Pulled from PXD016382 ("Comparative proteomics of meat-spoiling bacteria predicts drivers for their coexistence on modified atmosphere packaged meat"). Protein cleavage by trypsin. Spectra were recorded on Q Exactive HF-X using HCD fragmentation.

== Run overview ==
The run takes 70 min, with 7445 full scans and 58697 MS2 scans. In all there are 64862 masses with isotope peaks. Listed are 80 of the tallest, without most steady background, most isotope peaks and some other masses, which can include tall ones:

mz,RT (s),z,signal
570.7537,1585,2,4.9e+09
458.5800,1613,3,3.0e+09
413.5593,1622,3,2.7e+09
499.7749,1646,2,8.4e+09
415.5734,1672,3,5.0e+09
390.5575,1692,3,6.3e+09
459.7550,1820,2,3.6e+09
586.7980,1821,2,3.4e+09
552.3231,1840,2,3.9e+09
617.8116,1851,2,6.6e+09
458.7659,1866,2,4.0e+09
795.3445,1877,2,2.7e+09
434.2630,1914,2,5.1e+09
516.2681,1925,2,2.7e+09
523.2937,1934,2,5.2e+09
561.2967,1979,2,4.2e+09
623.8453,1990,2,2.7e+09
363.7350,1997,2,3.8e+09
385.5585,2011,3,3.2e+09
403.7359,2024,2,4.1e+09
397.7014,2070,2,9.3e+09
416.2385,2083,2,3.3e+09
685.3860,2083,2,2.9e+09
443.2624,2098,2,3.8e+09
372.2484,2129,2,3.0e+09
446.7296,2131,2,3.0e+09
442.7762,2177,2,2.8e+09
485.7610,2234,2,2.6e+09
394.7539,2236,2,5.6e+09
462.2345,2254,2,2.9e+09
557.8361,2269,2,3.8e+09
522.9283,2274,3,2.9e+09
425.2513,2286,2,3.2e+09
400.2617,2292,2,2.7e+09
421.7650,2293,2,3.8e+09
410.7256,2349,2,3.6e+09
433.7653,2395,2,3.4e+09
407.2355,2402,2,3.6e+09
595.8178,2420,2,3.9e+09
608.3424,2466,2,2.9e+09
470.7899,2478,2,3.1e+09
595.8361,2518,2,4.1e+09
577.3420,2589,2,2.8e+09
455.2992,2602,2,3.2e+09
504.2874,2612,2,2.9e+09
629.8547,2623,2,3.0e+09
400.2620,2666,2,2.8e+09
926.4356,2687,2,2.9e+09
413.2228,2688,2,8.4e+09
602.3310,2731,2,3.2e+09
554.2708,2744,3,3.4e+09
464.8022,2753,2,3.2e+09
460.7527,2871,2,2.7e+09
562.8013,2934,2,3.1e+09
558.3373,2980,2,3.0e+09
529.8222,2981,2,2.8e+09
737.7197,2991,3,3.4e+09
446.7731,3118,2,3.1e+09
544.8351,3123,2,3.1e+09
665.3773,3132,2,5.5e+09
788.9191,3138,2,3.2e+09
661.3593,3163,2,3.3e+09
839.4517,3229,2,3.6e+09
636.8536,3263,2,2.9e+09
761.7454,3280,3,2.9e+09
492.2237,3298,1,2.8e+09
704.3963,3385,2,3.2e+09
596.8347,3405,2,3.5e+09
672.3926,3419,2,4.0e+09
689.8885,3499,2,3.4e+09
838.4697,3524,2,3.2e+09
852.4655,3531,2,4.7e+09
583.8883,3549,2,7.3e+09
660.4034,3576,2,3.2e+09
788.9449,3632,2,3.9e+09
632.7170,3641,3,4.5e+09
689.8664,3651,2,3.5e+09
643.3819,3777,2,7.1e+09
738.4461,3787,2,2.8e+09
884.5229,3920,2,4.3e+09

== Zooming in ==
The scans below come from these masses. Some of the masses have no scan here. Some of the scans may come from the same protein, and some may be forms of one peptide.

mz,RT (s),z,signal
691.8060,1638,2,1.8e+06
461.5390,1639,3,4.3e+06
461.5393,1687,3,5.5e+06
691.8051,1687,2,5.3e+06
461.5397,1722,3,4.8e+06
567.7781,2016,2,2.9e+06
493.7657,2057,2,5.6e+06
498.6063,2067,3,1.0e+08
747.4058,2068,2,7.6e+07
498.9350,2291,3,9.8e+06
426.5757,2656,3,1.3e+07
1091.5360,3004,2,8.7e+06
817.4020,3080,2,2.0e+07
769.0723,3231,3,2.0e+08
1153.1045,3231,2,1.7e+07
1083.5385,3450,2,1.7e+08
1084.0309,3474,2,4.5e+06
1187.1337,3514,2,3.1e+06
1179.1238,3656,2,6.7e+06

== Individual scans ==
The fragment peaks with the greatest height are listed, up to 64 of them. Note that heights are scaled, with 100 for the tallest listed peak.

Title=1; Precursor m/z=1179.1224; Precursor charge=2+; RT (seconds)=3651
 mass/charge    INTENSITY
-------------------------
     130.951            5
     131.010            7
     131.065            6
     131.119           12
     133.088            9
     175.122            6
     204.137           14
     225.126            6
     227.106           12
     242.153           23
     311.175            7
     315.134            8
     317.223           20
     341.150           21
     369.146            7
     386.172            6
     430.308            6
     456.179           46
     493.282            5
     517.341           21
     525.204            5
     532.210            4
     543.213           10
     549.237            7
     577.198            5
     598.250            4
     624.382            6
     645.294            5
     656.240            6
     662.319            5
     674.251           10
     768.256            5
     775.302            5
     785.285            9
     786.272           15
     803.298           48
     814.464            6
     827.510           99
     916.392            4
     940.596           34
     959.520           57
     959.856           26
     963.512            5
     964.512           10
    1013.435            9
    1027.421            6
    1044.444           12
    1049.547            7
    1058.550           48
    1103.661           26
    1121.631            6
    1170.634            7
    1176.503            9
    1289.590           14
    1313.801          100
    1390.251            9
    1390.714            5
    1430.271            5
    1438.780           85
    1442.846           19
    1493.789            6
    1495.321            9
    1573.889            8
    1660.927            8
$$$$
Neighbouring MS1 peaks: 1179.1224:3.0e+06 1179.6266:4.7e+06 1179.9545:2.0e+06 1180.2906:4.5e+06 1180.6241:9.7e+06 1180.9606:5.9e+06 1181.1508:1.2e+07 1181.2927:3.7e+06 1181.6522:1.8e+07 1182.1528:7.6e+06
Top candidate: LQPENDSMEPIYLPNVSILGK
Confidence: 99%
From: LexA repressor (lexA, A0A1D2L8G1)
Marked peaks:
204.137  y2
317.223  y3
430.308  y4
517.341  y5
827.510  y8
940.596  y9
1103.661  y10
1313.801  y12
1442.846  y13
1573.889  y14
1660.927  y15
1058.550  y19 2+
242.153  b2
1044.444  b9
1049.547  y19-H2O 2+
225.126  b2-NH3
1027.421  b9-NH3
227.106  int(PE)
311.175  int(PNV)
341.150  int(PEN)
456.179  int(PEND)
543.213  int(PENDS)
624.382  int(PNVSIL)
674.251  int(PENDSM)
Looks chimeric with: ANEAYLPPYGTGGSLYLRPFIIGTGDNIGVNAAR (3+, m/z 1179.96): y1 175.122, b3 315.134, b4 386.172, b5 549.237, b6 662.319, y8 814.464

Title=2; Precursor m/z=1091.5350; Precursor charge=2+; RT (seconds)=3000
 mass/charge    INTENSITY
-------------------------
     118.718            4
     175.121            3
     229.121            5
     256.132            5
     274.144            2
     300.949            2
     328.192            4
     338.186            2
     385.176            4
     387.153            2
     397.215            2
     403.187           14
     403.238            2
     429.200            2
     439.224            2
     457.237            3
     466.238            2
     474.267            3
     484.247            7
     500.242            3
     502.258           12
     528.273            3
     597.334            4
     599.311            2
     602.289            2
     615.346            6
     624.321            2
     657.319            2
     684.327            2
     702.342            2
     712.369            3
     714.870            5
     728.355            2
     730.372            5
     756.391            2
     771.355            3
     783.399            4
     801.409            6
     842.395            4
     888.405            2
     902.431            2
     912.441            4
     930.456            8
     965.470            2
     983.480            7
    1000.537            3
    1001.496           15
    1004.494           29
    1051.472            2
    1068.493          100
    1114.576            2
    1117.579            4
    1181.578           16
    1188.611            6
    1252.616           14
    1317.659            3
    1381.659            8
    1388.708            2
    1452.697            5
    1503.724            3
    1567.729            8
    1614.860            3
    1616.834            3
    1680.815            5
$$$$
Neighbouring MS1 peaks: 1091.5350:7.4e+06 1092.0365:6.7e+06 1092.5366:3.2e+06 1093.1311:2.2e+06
Top candidate: SSVEVLDAEAIPEAM(ox)TNAYR
Confidence: 99%
From: Acetolactate synthase AlsS (CNY62_11360, A0A1D2LI52)
Marked peaks:
175.121  y1
338.186  y2
624.321  y5
771.355  y6
842.395  y7
1068.493  y9
1181.578  y10
1252.616  y11
1381.659  y12
1452.697  y13
1567.729  y14
1680.815  y15
1004.494  y18 2+
274.144  b3
403.187  b4
502.258  b5
615.346  b6
730.372  b7
801.409  b8
930.456  b9
1001.496  b10
1114.576  b11
1051.472  y9-NH3
1117.579  y10-CH4SO
1188.611  y11-CH4SO
1317.659  y12-CH4SO
1388.708  y13-CH4SO
1503.724  y14-CH4SO
256.132  b3-H2O
385.176  b4-H2O
484.247  b5-H2O
597.334  b6-H2O
783.399  b8-H2O
912.441  b9-H2O
983.480  b10-H2O
229.121  int(VE)
328.192  int(VEV)
457.237  int(EVLD)

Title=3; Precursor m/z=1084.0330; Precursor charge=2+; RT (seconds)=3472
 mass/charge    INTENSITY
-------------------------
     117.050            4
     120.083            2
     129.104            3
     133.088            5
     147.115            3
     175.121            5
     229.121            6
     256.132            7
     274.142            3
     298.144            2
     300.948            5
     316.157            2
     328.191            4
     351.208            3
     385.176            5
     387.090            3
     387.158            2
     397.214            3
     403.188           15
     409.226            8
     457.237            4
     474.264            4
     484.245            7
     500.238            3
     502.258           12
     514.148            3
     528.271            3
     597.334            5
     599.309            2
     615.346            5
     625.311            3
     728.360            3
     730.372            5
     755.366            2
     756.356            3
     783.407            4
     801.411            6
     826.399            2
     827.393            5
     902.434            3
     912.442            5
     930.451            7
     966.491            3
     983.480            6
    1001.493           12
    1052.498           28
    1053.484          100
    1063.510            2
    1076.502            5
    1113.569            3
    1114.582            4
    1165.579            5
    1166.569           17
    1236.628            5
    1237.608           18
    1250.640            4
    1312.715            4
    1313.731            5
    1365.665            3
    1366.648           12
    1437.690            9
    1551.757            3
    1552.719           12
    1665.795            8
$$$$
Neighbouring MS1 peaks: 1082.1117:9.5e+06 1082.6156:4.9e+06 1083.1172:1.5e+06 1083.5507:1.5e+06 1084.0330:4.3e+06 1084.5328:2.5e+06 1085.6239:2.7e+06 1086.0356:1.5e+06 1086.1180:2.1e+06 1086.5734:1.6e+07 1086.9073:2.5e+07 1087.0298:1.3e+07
Compared with scan 2, the neutral mass is about 15.00 Da lighter. Shared peaks include scan 2's b5, b6, b7, b8, b9, b10, b11 and y1. Moved by the same mass: that scan's y9 to 1053.484, y10 to 1166.569, y11 to 1237.608, y12 to 1366.648, y13 to 1437.690.
Top candidate: SSVEVLDAEAIPEAMTN(deam)AYR
Confidence: 95%
From: Acetolactate synthase AlsS (CNY62_11360, A0A1D2LI52)
Marked peaks:
175.121  y1
409.226  y3
1053.484  y9
1166.569  y10
1237.608  y11
1366.648  y12
1437.690  y13
1552.719  y14
1665.795  y15
274.142  b3
403.188  b4
502.258  b5
615.346  b6
730.372  b7
801.411  b8
930.451  b9
1001.493  b10
1114.582  b11
256.132  b3-H2O
385.176  b4-H2O
484.245  b5-H2O
597.334  b6-H2O
783.407  b8-H2O
912.442  b9-H2O
983.480  b10-H2O
474.264  a5
229.121  int(VE)
298.144  int(PEA)
316.157  int(SVE)
328.191  int(VEV)
387.158  int(DAEA)
457.237  int(EVLD)

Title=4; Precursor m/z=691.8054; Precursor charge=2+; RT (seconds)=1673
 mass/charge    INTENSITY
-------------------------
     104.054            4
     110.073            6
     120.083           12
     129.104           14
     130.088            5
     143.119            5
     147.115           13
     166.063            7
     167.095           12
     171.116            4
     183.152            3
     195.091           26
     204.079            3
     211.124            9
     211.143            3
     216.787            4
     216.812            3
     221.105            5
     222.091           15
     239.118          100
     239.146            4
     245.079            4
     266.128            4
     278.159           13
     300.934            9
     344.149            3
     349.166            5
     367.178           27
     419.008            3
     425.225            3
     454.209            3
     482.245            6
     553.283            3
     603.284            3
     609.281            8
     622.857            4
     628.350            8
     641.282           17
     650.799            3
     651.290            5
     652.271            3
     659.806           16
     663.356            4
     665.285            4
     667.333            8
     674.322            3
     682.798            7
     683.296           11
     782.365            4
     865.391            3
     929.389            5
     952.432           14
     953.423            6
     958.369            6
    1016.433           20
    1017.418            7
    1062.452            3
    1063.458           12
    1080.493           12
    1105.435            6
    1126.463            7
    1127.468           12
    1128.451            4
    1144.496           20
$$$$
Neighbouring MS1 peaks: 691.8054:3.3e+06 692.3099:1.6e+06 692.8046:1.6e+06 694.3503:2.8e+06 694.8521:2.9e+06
Top candidate: THQSM(ox)DNAGFMK
Confidence: 99%
From: Acetolactate synthase AlsS (CNY62_11360, A0A1D2LI52)
Marked peaks:
147.115  y1
278.159  y2
425.225  y3
482.245  y4
553.283  y5
667.333  y6
782.365  y7
929.389  y8
1016.433  y9
1144.496  y10
641.282  y11 2+
239.118  b2
367.178  b3
454.209  b4
958.369  b9
1105.435  b10
129.104  y1-H2O
130.088  y1-NH3
952.432  y9-CH4SO
1080.493  y10-CH4SO
1126.463  y10-H2O
1127.468  y10-NH3
609.281  y11-CH4SO 2+
221.105  b2-H2O
349.166  b3-H2O
211.124  a2
659.806  precursor-CH4SO 2+
682.798  precursor-H2O 2+
683.296  precursor-NH3 2+
266.128  int(HQ)
104.054  immonium M
110.073  immonium H
120.083  immonium F

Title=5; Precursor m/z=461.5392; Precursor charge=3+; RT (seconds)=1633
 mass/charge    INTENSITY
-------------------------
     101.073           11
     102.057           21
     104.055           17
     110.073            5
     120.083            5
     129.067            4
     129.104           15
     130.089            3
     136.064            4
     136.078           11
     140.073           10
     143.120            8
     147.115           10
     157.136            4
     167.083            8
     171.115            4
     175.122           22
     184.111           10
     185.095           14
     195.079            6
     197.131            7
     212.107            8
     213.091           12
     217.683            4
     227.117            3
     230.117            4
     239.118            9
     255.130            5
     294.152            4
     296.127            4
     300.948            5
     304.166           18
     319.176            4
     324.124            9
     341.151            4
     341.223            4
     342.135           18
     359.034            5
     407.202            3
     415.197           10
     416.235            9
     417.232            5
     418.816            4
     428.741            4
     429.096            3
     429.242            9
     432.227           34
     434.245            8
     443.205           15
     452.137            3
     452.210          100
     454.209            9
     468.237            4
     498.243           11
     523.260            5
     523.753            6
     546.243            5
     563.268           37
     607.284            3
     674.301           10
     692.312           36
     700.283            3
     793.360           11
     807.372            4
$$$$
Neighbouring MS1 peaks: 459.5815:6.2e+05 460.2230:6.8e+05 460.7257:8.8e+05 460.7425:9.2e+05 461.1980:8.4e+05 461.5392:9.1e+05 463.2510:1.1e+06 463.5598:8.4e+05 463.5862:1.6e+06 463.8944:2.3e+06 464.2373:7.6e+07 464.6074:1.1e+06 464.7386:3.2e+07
The same neutral mass as scan 4, at another charge. A modification may sit on another residue here, which would move the fragments between the two sites. Recurring here: scan 4's b2, b4 and y1.
Top candidate: THQSMDNAGFM(ox)K
Confidence: 90%
From: Acetolactate synthase AlsS (CNY62_11360, A0A1D2LI52)
Marked peaks:
147.115  y1
294.152  y2
498.243  y4
239.118  b2
454.209  b4
700.283  b6
129.104  y1-H2O
130.089  y1-NH3
434.245  y4-CH4SO
342.135  b6-NH3 2+
101.073  immonium Q
104.055  immonium M
110.073  immonium H
120.083  immonium F

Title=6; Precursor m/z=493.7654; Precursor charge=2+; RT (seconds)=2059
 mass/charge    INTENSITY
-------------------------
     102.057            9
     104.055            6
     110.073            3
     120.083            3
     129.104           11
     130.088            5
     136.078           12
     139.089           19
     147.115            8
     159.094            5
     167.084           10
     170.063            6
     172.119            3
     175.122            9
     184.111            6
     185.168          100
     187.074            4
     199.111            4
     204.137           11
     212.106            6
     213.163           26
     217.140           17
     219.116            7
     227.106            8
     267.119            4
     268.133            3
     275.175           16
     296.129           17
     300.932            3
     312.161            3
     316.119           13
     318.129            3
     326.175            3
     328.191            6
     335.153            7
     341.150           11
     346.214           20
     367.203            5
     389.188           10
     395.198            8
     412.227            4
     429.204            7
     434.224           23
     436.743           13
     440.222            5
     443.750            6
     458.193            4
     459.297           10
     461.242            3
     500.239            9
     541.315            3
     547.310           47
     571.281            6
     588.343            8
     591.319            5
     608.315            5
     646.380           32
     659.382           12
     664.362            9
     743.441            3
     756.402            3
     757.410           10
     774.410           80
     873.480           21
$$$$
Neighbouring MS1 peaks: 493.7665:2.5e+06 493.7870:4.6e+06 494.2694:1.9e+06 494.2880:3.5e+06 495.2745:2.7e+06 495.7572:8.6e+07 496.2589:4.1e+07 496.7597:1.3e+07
Top candidate: (cam)-GPEVIVC(cam)R
Confidence: 90%
From: Acetolactate synthase AlsS (CNY62_11360, A0A1D2LI52)
Marked peaks:
175.122  y1
335.153  y2
434.224  y3
547.310  y4
646.380  y5
436.743  y7 2+
212.106  b2
341.150  b3
440.222  b4
318.129  y2-NH3
757.410  y6-H2O
184.111  a2
412.227  a4
326.175  int(PEV)
102.057  immonium E

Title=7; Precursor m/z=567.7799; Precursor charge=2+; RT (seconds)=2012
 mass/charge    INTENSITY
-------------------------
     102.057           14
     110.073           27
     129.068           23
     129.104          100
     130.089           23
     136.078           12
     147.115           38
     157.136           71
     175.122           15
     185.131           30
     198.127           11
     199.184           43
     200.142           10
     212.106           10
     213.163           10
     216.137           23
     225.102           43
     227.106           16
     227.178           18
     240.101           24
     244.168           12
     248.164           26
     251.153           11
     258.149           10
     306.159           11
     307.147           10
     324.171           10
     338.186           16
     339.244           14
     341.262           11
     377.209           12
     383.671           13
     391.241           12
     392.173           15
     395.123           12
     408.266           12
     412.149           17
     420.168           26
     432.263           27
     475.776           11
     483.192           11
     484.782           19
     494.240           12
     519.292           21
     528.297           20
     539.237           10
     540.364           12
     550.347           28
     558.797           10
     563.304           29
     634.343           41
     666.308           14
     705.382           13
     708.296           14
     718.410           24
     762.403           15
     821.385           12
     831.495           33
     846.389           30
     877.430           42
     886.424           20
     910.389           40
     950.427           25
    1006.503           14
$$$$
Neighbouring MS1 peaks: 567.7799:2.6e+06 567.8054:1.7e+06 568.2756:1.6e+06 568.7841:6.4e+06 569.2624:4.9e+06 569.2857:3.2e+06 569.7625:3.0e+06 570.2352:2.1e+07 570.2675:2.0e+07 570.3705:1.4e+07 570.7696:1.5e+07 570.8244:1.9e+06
Top candidate: AIEIM(ox)DDSPK
Confidence: 99%
From: LexA repressor (lexA, A0A1D2L8G1)
Marked peaks:
147.115  y1
244.168  y2
708.296  y6
821.385  y7
950.427  y8
185.131  b2
129.104  y1-H2O
130.089  y1-NH3
886.424  y8-CH4SO
157.136  a2
102.057  immonium E

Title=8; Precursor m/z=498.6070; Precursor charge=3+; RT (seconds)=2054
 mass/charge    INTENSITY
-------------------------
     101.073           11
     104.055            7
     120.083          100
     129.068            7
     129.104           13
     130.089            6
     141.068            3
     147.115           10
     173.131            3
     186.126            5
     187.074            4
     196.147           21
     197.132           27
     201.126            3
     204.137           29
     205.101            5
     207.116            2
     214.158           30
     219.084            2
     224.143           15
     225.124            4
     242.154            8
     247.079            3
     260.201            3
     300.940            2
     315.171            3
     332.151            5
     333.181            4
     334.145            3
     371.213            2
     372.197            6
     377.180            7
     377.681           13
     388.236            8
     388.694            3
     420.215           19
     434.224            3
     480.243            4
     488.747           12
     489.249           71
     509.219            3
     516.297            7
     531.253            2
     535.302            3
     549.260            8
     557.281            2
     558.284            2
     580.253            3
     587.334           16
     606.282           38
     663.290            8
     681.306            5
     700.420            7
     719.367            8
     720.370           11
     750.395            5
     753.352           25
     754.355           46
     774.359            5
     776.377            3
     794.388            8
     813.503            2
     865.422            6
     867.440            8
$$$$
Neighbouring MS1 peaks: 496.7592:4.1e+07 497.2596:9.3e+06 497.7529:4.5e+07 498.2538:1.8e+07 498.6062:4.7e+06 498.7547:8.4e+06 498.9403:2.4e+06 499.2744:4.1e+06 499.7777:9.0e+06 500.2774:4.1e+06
Top candidate: HEQNATLIAQGVGR
Confidence: 90%
From: Acetolactate synthase AlsS (CNY62_11360, A0A1D2LI52)
Marked peaks:
388.236  y4
516.297  y5
587.334  y6
700.420  y7
813.503  y8
509.219  b4
580.253  b5
681.306  b6
794.388  b7
371.213  y4-NH3
663.290  b6-H2O
332.151  b6-H2O 2+
776.377  b7-H2O
388.694  b7-H2O 2+
101.073  immonium Q
Looks chimeric with: QLFGESEGK (2+, m/z 497.75): y1 147.115, y2 204.137, b2 242.154, y3 333.181, y4 420.215, y5 549.260, y6 606.282, y7 753.352

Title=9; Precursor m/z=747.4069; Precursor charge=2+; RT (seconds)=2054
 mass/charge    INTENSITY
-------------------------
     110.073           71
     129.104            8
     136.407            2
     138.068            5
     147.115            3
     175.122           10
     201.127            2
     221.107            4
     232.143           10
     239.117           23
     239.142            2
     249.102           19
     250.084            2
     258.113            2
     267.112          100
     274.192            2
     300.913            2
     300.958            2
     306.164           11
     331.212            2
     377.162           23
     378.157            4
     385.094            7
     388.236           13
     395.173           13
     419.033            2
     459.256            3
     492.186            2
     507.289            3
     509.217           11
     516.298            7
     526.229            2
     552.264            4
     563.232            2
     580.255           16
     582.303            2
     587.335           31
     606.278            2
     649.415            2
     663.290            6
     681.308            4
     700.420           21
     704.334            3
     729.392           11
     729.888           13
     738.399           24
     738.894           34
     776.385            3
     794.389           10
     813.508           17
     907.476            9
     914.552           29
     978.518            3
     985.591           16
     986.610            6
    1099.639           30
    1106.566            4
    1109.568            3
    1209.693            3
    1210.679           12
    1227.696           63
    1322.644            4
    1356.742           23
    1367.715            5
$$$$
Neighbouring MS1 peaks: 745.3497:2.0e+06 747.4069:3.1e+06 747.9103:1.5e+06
Same neutral mass as scan 8, at another charge and at about the same time. Recurring here: scan 8's b5, b6, b7, y4, y5, y6, y7 and y8.
Top candidate: HEQNATLIAQGVGR
Confidence: 99%
From: Acetolactate synthase AlsS (CNY62_11360, A0A1D2LI52)
Marked peaks:
175.122  y1
232.143  y2
331.212  y3
388.236  y4
516.298  y5
587.335  y6
700.420  y7
813.508  y8
914.552  y9
985.591  y10
1099.639  y11
1227.696  y12
1356.742  y13
267.112  b2
395.173  b3
509.217  b4
580.255  b5
681.308  b6
794.389  b7
907.476  b8
978.518  b9
1106.566  b10
582.303  b11 2+
1209.693  y12-H2O
1210.679  y12-NH3
249.102  b2-H2O
377.162  b3-H2O
492.186  b4-NH3
563.232  b5-NH3
663.290  b6-H2O
776.385  b7-H2O
239.117  a2
552.264  a5
738.399  precursor-H2O 2+
738.894  precursor-NH3 2+
258.113  int(EQ)
110.073  immonium H

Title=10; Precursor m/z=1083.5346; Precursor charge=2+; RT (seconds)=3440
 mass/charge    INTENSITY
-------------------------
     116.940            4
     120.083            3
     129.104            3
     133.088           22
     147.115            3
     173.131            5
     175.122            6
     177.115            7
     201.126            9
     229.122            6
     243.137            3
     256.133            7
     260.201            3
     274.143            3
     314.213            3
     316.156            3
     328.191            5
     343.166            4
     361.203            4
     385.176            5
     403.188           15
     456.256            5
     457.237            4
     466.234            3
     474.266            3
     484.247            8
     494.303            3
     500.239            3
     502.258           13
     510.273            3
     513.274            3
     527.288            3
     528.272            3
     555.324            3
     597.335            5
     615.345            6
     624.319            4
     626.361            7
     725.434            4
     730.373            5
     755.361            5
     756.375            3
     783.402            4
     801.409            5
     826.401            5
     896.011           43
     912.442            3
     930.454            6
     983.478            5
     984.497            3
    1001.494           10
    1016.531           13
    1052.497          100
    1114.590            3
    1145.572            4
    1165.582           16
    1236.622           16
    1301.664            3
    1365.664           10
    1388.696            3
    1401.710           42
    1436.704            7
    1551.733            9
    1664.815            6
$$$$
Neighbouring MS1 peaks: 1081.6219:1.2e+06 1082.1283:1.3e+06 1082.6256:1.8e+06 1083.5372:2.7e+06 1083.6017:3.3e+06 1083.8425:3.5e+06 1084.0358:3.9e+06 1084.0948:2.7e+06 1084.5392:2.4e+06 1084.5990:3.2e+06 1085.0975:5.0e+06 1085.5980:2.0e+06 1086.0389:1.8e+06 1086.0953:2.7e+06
Against scan 3, this peptide measures about 1.00 Da lighter. Recurring here: scan 3's b4, b5, b6, b7, b8, b9, b10 and y1. Moved by the same mass: that scan's y9 to 1052.497, y10 to 1165.582, y11 to 1236.622, y12 to 1365.664, y13 to 1436.704.
Top candidate: SSVEVLDAEAIPEAMTNAYR
Confidence: 99%
From: Acetolactate synthase AlsS (CNY62_11360, A0A1D2LI52)
Marked peaks:
175.122  y1
624.319  y5
755.361  y6
826.401  y7
1052.497  y9
1165.582  y10
1236.622  y11
1365.664  y12
1436.704  y13
1551.733  y14
1664.815  y15
274.143  b3
403.188  b4
502.258  b5
615.345  b6
730.373  b7
801.409  b8
930.454  b9
1001.494  b10
256.133  b3-H2O
385.176  b4-H2O
484.247  b5-H2O
597.335  b6-H2O
783.402  b8-H2O
912.442  b9-H2O
983.478  b10-H2O
474.266  a5
201.126  int(VE-CO)
229.122  int(VE)
316.156  int(SVE)
328.191  int(VEV)
457.237  int(EVLD)

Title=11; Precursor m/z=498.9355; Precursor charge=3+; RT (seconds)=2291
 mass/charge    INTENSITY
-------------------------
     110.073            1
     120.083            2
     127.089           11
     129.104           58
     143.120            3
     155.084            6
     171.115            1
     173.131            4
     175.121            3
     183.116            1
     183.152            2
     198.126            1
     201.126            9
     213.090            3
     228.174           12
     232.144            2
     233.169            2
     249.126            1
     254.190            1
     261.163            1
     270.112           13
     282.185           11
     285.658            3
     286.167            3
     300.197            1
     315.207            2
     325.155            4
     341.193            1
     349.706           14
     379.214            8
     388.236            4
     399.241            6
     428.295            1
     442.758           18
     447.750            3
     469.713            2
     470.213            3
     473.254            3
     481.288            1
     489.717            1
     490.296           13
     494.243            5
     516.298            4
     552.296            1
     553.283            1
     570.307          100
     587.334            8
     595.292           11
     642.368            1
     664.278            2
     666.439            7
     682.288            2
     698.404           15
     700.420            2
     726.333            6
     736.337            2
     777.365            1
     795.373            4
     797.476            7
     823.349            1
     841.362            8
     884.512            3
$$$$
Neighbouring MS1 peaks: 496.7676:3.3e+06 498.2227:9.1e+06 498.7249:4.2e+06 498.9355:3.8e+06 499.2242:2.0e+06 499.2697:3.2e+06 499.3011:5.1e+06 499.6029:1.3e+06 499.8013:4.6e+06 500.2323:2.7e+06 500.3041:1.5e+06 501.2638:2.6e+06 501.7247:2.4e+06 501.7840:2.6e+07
Relative to scan 9, the neutral mass is about 0.99 Da heavier. Recurring here: scan 9's y1, y2, y4, y5, y6 and y7. Moved by the same mass: scan 9's b6 to 682.288, b7 to 795.373.
Top candidate: HEQN(deam)ATLIAQGVGR
Confidence: 85%
Not ruled out: HEQ(deam)NATLIAQGVGR (prob. 15%)
From: Acetolactate synthase AlsS (CNY62_11360, A0A1D2LI52)
Marked peaks (first sequence):
175.121  y1
232.144  y2
388.236  y4
516.298  y5
587.334  y6
700.420  y7
682.288  b6
795.373  b7
570.307  y6-NH3
285.658  y6-NH3 2+
664.278  b6-H2O
777.365  b7-H2O
110.073  immonium H

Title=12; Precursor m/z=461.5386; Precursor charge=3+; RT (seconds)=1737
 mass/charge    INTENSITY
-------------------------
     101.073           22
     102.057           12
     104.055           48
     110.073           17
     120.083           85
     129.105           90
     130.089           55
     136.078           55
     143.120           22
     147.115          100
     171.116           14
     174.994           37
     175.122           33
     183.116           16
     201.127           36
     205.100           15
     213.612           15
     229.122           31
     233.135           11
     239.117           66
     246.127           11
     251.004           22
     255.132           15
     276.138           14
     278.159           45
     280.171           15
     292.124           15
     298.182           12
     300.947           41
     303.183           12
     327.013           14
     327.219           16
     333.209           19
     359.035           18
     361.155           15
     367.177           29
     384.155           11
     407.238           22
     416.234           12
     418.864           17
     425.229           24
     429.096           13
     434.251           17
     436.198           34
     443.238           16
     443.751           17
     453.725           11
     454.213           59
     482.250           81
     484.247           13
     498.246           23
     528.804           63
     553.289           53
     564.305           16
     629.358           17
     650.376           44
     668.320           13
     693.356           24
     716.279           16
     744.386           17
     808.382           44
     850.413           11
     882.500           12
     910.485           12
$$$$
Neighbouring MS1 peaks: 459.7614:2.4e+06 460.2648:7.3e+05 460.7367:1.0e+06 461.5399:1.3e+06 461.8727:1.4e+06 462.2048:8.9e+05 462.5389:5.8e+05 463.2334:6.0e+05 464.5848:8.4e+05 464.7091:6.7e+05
The same precursor as scan 5, but 2 min later. A modification may sit on another residue here, which would move the fragments between the two sites. Recurring here: that scan's b2, b4 and y1.
Top candidate: THQSM(ox)DNAGFMK
Confidence: 99%
From: Acetolactate synthase AlsS (CNY62_11360, A0A1D2LI52)
Marked peaks:
147.115  y1
278.159  y2
425.229  y3
482.250  y4
553.289  y5
239.117  b2
367.177  b3
454.213  b4
716.279  b6
129.105  y1-H2O
130.089  y1-NH3
436.198  b4-H2O
292.124  b5-H2O 2+
276.138  int(AGF)
101.073  immonium Q
104.055  immonium M
110.073  immonium H
120.083  immonium F

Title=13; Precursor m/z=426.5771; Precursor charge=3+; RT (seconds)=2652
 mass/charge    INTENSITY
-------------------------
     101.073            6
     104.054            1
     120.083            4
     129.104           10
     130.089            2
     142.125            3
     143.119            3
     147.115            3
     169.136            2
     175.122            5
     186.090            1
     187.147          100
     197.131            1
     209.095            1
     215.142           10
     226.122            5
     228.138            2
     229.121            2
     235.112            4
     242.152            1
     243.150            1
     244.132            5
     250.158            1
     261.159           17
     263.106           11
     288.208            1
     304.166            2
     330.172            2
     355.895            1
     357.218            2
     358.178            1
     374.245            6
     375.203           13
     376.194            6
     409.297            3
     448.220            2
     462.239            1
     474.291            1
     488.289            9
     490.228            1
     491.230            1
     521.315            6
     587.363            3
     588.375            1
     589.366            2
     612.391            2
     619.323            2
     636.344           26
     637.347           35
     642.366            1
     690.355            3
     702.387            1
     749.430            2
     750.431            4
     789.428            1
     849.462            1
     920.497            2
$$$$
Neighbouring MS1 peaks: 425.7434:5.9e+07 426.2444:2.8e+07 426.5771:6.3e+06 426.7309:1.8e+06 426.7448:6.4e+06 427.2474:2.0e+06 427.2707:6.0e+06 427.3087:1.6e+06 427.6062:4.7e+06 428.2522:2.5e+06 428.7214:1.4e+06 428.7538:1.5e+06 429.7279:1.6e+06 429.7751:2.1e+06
Top candidate: IDKAFDVLAER at M+1
Confidence: 90%
From: Acetolactate synthase AlsS (CNY62_11360, A0A1D2LI52)
Marked peaks:
175.122  y1
304.166  y2
375.203  y3
488.289  y4
587.363  y5
702.387  y6
849.462  y7
920.497  y8
229.121  b2
357.218  b3
690.355  b6
789.428  b7
358.178  y3-NH3
120.083  immonium F

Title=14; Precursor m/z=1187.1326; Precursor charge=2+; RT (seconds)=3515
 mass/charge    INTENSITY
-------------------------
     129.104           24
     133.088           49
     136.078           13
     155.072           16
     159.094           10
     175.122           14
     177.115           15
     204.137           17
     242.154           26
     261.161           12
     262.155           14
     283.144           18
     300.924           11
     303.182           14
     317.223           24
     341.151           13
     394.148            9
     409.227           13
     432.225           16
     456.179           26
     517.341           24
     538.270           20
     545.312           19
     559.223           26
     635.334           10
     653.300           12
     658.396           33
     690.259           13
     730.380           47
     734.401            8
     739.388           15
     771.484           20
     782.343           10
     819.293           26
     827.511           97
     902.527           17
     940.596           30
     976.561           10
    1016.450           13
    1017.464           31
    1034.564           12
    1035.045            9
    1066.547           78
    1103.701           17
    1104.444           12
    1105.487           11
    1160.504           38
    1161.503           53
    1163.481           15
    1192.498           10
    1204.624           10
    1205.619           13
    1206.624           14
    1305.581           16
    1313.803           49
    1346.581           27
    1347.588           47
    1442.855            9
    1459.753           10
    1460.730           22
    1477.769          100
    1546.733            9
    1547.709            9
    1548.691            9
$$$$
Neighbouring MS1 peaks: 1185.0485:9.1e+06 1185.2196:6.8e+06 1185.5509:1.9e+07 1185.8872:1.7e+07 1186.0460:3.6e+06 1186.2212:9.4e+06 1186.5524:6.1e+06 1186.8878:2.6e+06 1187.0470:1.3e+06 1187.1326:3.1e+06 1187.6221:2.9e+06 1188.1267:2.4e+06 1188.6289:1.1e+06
Against scan 1, the neutral mass is about 16.02 Da heavier. Recurring here: that scan's b2, y2, y3, y5, y8, y9, y12 and y13. Shifted by that mass, divided by the ion's charge: that scan's y19 2+ to 1066.547.
Top candidate: LQPENDSM(ox)EPIYLPNVSILGK
Confidence: 90%
From: LexA repressor (lexA, A0A1D2L8G1)
Marked peaks:
204.137  y2
317.223  y3
517.341  y5
827.511  y8
940.596  y9
1313.803  y12
1442.855  y13
1066.547  y19 2+
242.154  b2
1546.733  b13
129.104  y1-H2O
341.151  int(PEN)
456.179  int(PEND)
136.078  immonium Y

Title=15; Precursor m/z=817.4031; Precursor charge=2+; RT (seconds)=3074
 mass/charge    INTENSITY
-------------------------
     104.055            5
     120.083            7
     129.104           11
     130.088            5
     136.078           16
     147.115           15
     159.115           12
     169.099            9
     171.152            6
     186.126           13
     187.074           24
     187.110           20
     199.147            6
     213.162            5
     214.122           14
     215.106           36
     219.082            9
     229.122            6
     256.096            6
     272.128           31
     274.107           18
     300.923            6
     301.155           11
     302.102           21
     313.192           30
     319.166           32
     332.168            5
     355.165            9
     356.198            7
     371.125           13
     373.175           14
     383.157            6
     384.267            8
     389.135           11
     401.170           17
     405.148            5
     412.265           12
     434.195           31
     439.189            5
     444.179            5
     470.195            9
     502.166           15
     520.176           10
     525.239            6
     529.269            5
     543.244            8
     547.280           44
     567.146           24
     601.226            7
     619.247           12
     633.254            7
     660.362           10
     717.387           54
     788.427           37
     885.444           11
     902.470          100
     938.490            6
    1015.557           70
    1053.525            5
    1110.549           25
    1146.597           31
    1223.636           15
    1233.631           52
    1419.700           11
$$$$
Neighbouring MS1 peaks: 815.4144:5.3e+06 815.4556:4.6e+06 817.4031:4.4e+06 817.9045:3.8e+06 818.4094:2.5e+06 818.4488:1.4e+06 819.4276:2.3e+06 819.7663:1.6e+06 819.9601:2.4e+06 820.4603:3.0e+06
Top candidate: VDGESMINAGILDGDK
Confidence: 99%
From: LexA repressor (lexA, A0A1D2L8G1)
Marked peaks:
147.115  y1
319.166  y3
434.195  y4
547.280  y5
660.362  y6
717.387  y7
788.427  y8
902.470  y9
1015.557  y10
1146.597  y11
1233.631  y12
1419.700  y14
215.106  b2
272.128  b3
401.170  b4
619.247  b6
129.104  y1-H2O
130.088  y1-NH3
301.155  y3-H2O
529.269  y5-H2O
885.444  y9-NH3
383.157  b4-H2O
470.195  b5-H2O
187.110  a2
373.175  a4
187.074  int(GE)
219.082  int(SM)
229.122  int(LD)
256.096  int(GES-H2O)
274.107  int(GES)
302.102  int(DGE)
332.168  int(SMI)
356.198  int(INAG)
389.135  int(DGES)
405.148  int(GESM)
104.055  immonium M

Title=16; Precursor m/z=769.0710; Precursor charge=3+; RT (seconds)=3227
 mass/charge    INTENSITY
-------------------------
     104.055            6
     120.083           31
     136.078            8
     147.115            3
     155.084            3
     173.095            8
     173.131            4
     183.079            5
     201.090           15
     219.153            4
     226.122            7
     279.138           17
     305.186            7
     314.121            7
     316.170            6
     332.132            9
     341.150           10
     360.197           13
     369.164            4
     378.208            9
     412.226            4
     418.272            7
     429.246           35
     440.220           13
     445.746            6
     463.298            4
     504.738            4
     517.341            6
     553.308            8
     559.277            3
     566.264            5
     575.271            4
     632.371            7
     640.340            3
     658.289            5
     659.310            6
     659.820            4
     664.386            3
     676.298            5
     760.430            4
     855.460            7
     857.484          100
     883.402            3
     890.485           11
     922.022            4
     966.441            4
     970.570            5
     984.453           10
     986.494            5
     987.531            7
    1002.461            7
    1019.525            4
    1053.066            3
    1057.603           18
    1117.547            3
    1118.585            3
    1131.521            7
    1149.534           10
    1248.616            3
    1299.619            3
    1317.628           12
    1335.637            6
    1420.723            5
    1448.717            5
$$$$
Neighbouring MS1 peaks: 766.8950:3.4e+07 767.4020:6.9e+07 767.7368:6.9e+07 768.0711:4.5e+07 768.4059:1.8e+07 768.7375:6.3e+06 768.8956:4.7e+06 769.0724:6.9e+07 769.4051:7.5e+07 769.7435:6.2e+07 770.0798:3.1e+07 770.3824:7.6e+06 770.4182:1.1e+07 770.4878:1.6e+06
Top candidate: EAMMGRPGATFVSIPQDVISAK
Confidence: 99%
From: Acetolactate synthase AlsS (CNY62_11360, A0A1D2LI52)
Marked peaks:
147.115  y1
305.186  y3
418.272  y4
517.341  y5
632.371  y6
760.430  y7
857.484  y8
429.246  y8 2+
970.570  y9
1057.603  y10
922.022  y18 2+
1053.066  y20 2+
201.090  b2
332.132  b3
676.298  b6
1002.461  b10
1149.534  b11
575.271  b11 2+
1335.637  b13
1448.717  b14
183.079  b2-H2O
314.121  b3-H2O
658.289  b6-H2O
883.402  b9-H2O
984.453  b10-H2O
1131.521  b11-H2O
566.264  b11-H2O 2+
1317.628  b13-H2O
659.310  b13-H2O 2+
173.095  a2
1420.723  a14
155.084  int(PG)
226.122  int(PQ)
341.150  int(PQD)
440.220  int(PQDV)
553.308  int(PQDVI)
640.340  int(PQDVIS)
104.055  immonium M
120.083  immonium F

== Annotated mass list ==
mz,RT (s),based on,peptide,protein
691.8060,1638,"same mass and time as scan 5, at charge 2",THQSMDNAGFM(ox)K,Acetolactate synthase AlsS (A0A1D2LI52)
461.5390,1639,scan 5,THQSMDNAGFM(ox)K,Acetolactate synthase AlsS (A0A1D2LI52)
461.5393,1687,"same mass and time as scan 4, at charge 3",THQSM(ox)DNAGFMK,Acetolactate synthase AlsS (A0A1D2LI52)
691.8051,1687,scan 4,THQSM(ox)DNAGFMK,Acetolactate synthase AlsS (A0A1D2LI52)
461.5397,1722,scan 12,THQSM(ox)DNAGFMK,Acetolactate synthase AlsS (A0A1D2LI52)
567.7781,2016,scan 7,AIEIM(ox)DDSPK,lexA
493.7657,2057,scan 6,(cam)-GPEVIVC(cam)R,Acetolactate synthase AlsS (A0A1D2LI52)
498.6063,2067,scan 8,HEQNATLIAQGVGR,Acetolactate synthase AlsS (A0A1D2LI52)
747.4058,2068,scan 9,HEQNATLIAQGVGR,Acetolactate synthase AlsS (A0A1D2LI52)
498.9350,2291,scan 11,HEQN(deam)ATLIAQGVGR (site uncertain),Acetolactate synthase AlsS (A0A1D2LI52)
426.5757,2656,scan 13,IDKAFDVLAER at M+1,Acetolactate synthase AlsS (A0A1D2LI52)
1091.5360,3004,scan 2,SSVEVLDAEAIPEAM(ox)TNAYR,Acetolactate synthase AlsS (A0A1D2LI52)
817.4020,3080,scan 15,VDGESMINAGILDGDK,lexA
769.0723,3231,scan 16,EAMMGRPGATFVSIPQDVISAK,Acetolactate synthase AlsS (A0A1D2LI52)
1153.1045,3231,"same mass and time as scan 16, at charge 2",EAMMGRPGATFVSIPQDVISAK,Acetolactate synthase AlsS (A0A1D2LI52)
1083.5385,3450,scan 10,SSVEVLDAEAIPEAMTNAYR,Acetolactate synthase AlsS (A0A1D2LI52)
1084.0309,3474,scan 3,SSVEVLDAEAIPEAMTN(deam)AYR,Acetolactate synthase AlsS (A0A1D2LI52)
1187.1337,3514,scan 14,LQPENDSM(ox)EPIYLPNVSILGK,lexA
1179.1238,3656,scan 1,LQPENDSMEPIYLPNVSILGK,lexA

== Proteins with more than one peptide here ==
- Scans 1, 7, 14 and 15: 3 peptides of LexA repressor (lexA, A0A1D2L8G1). These scans cover residues 65-74, 120-135 and 173-193 of its 201 residues.
- Scans 2, 3, 4, 5, 6, 8, 9, 10, 11, 12, 13 and 16: 6 peptides of Acetolactate synthase AlsS (CNY62_11360, A0A1D2LI52). These scans cover residues 38-70, 119-130 and 135-176 of its 562 residues.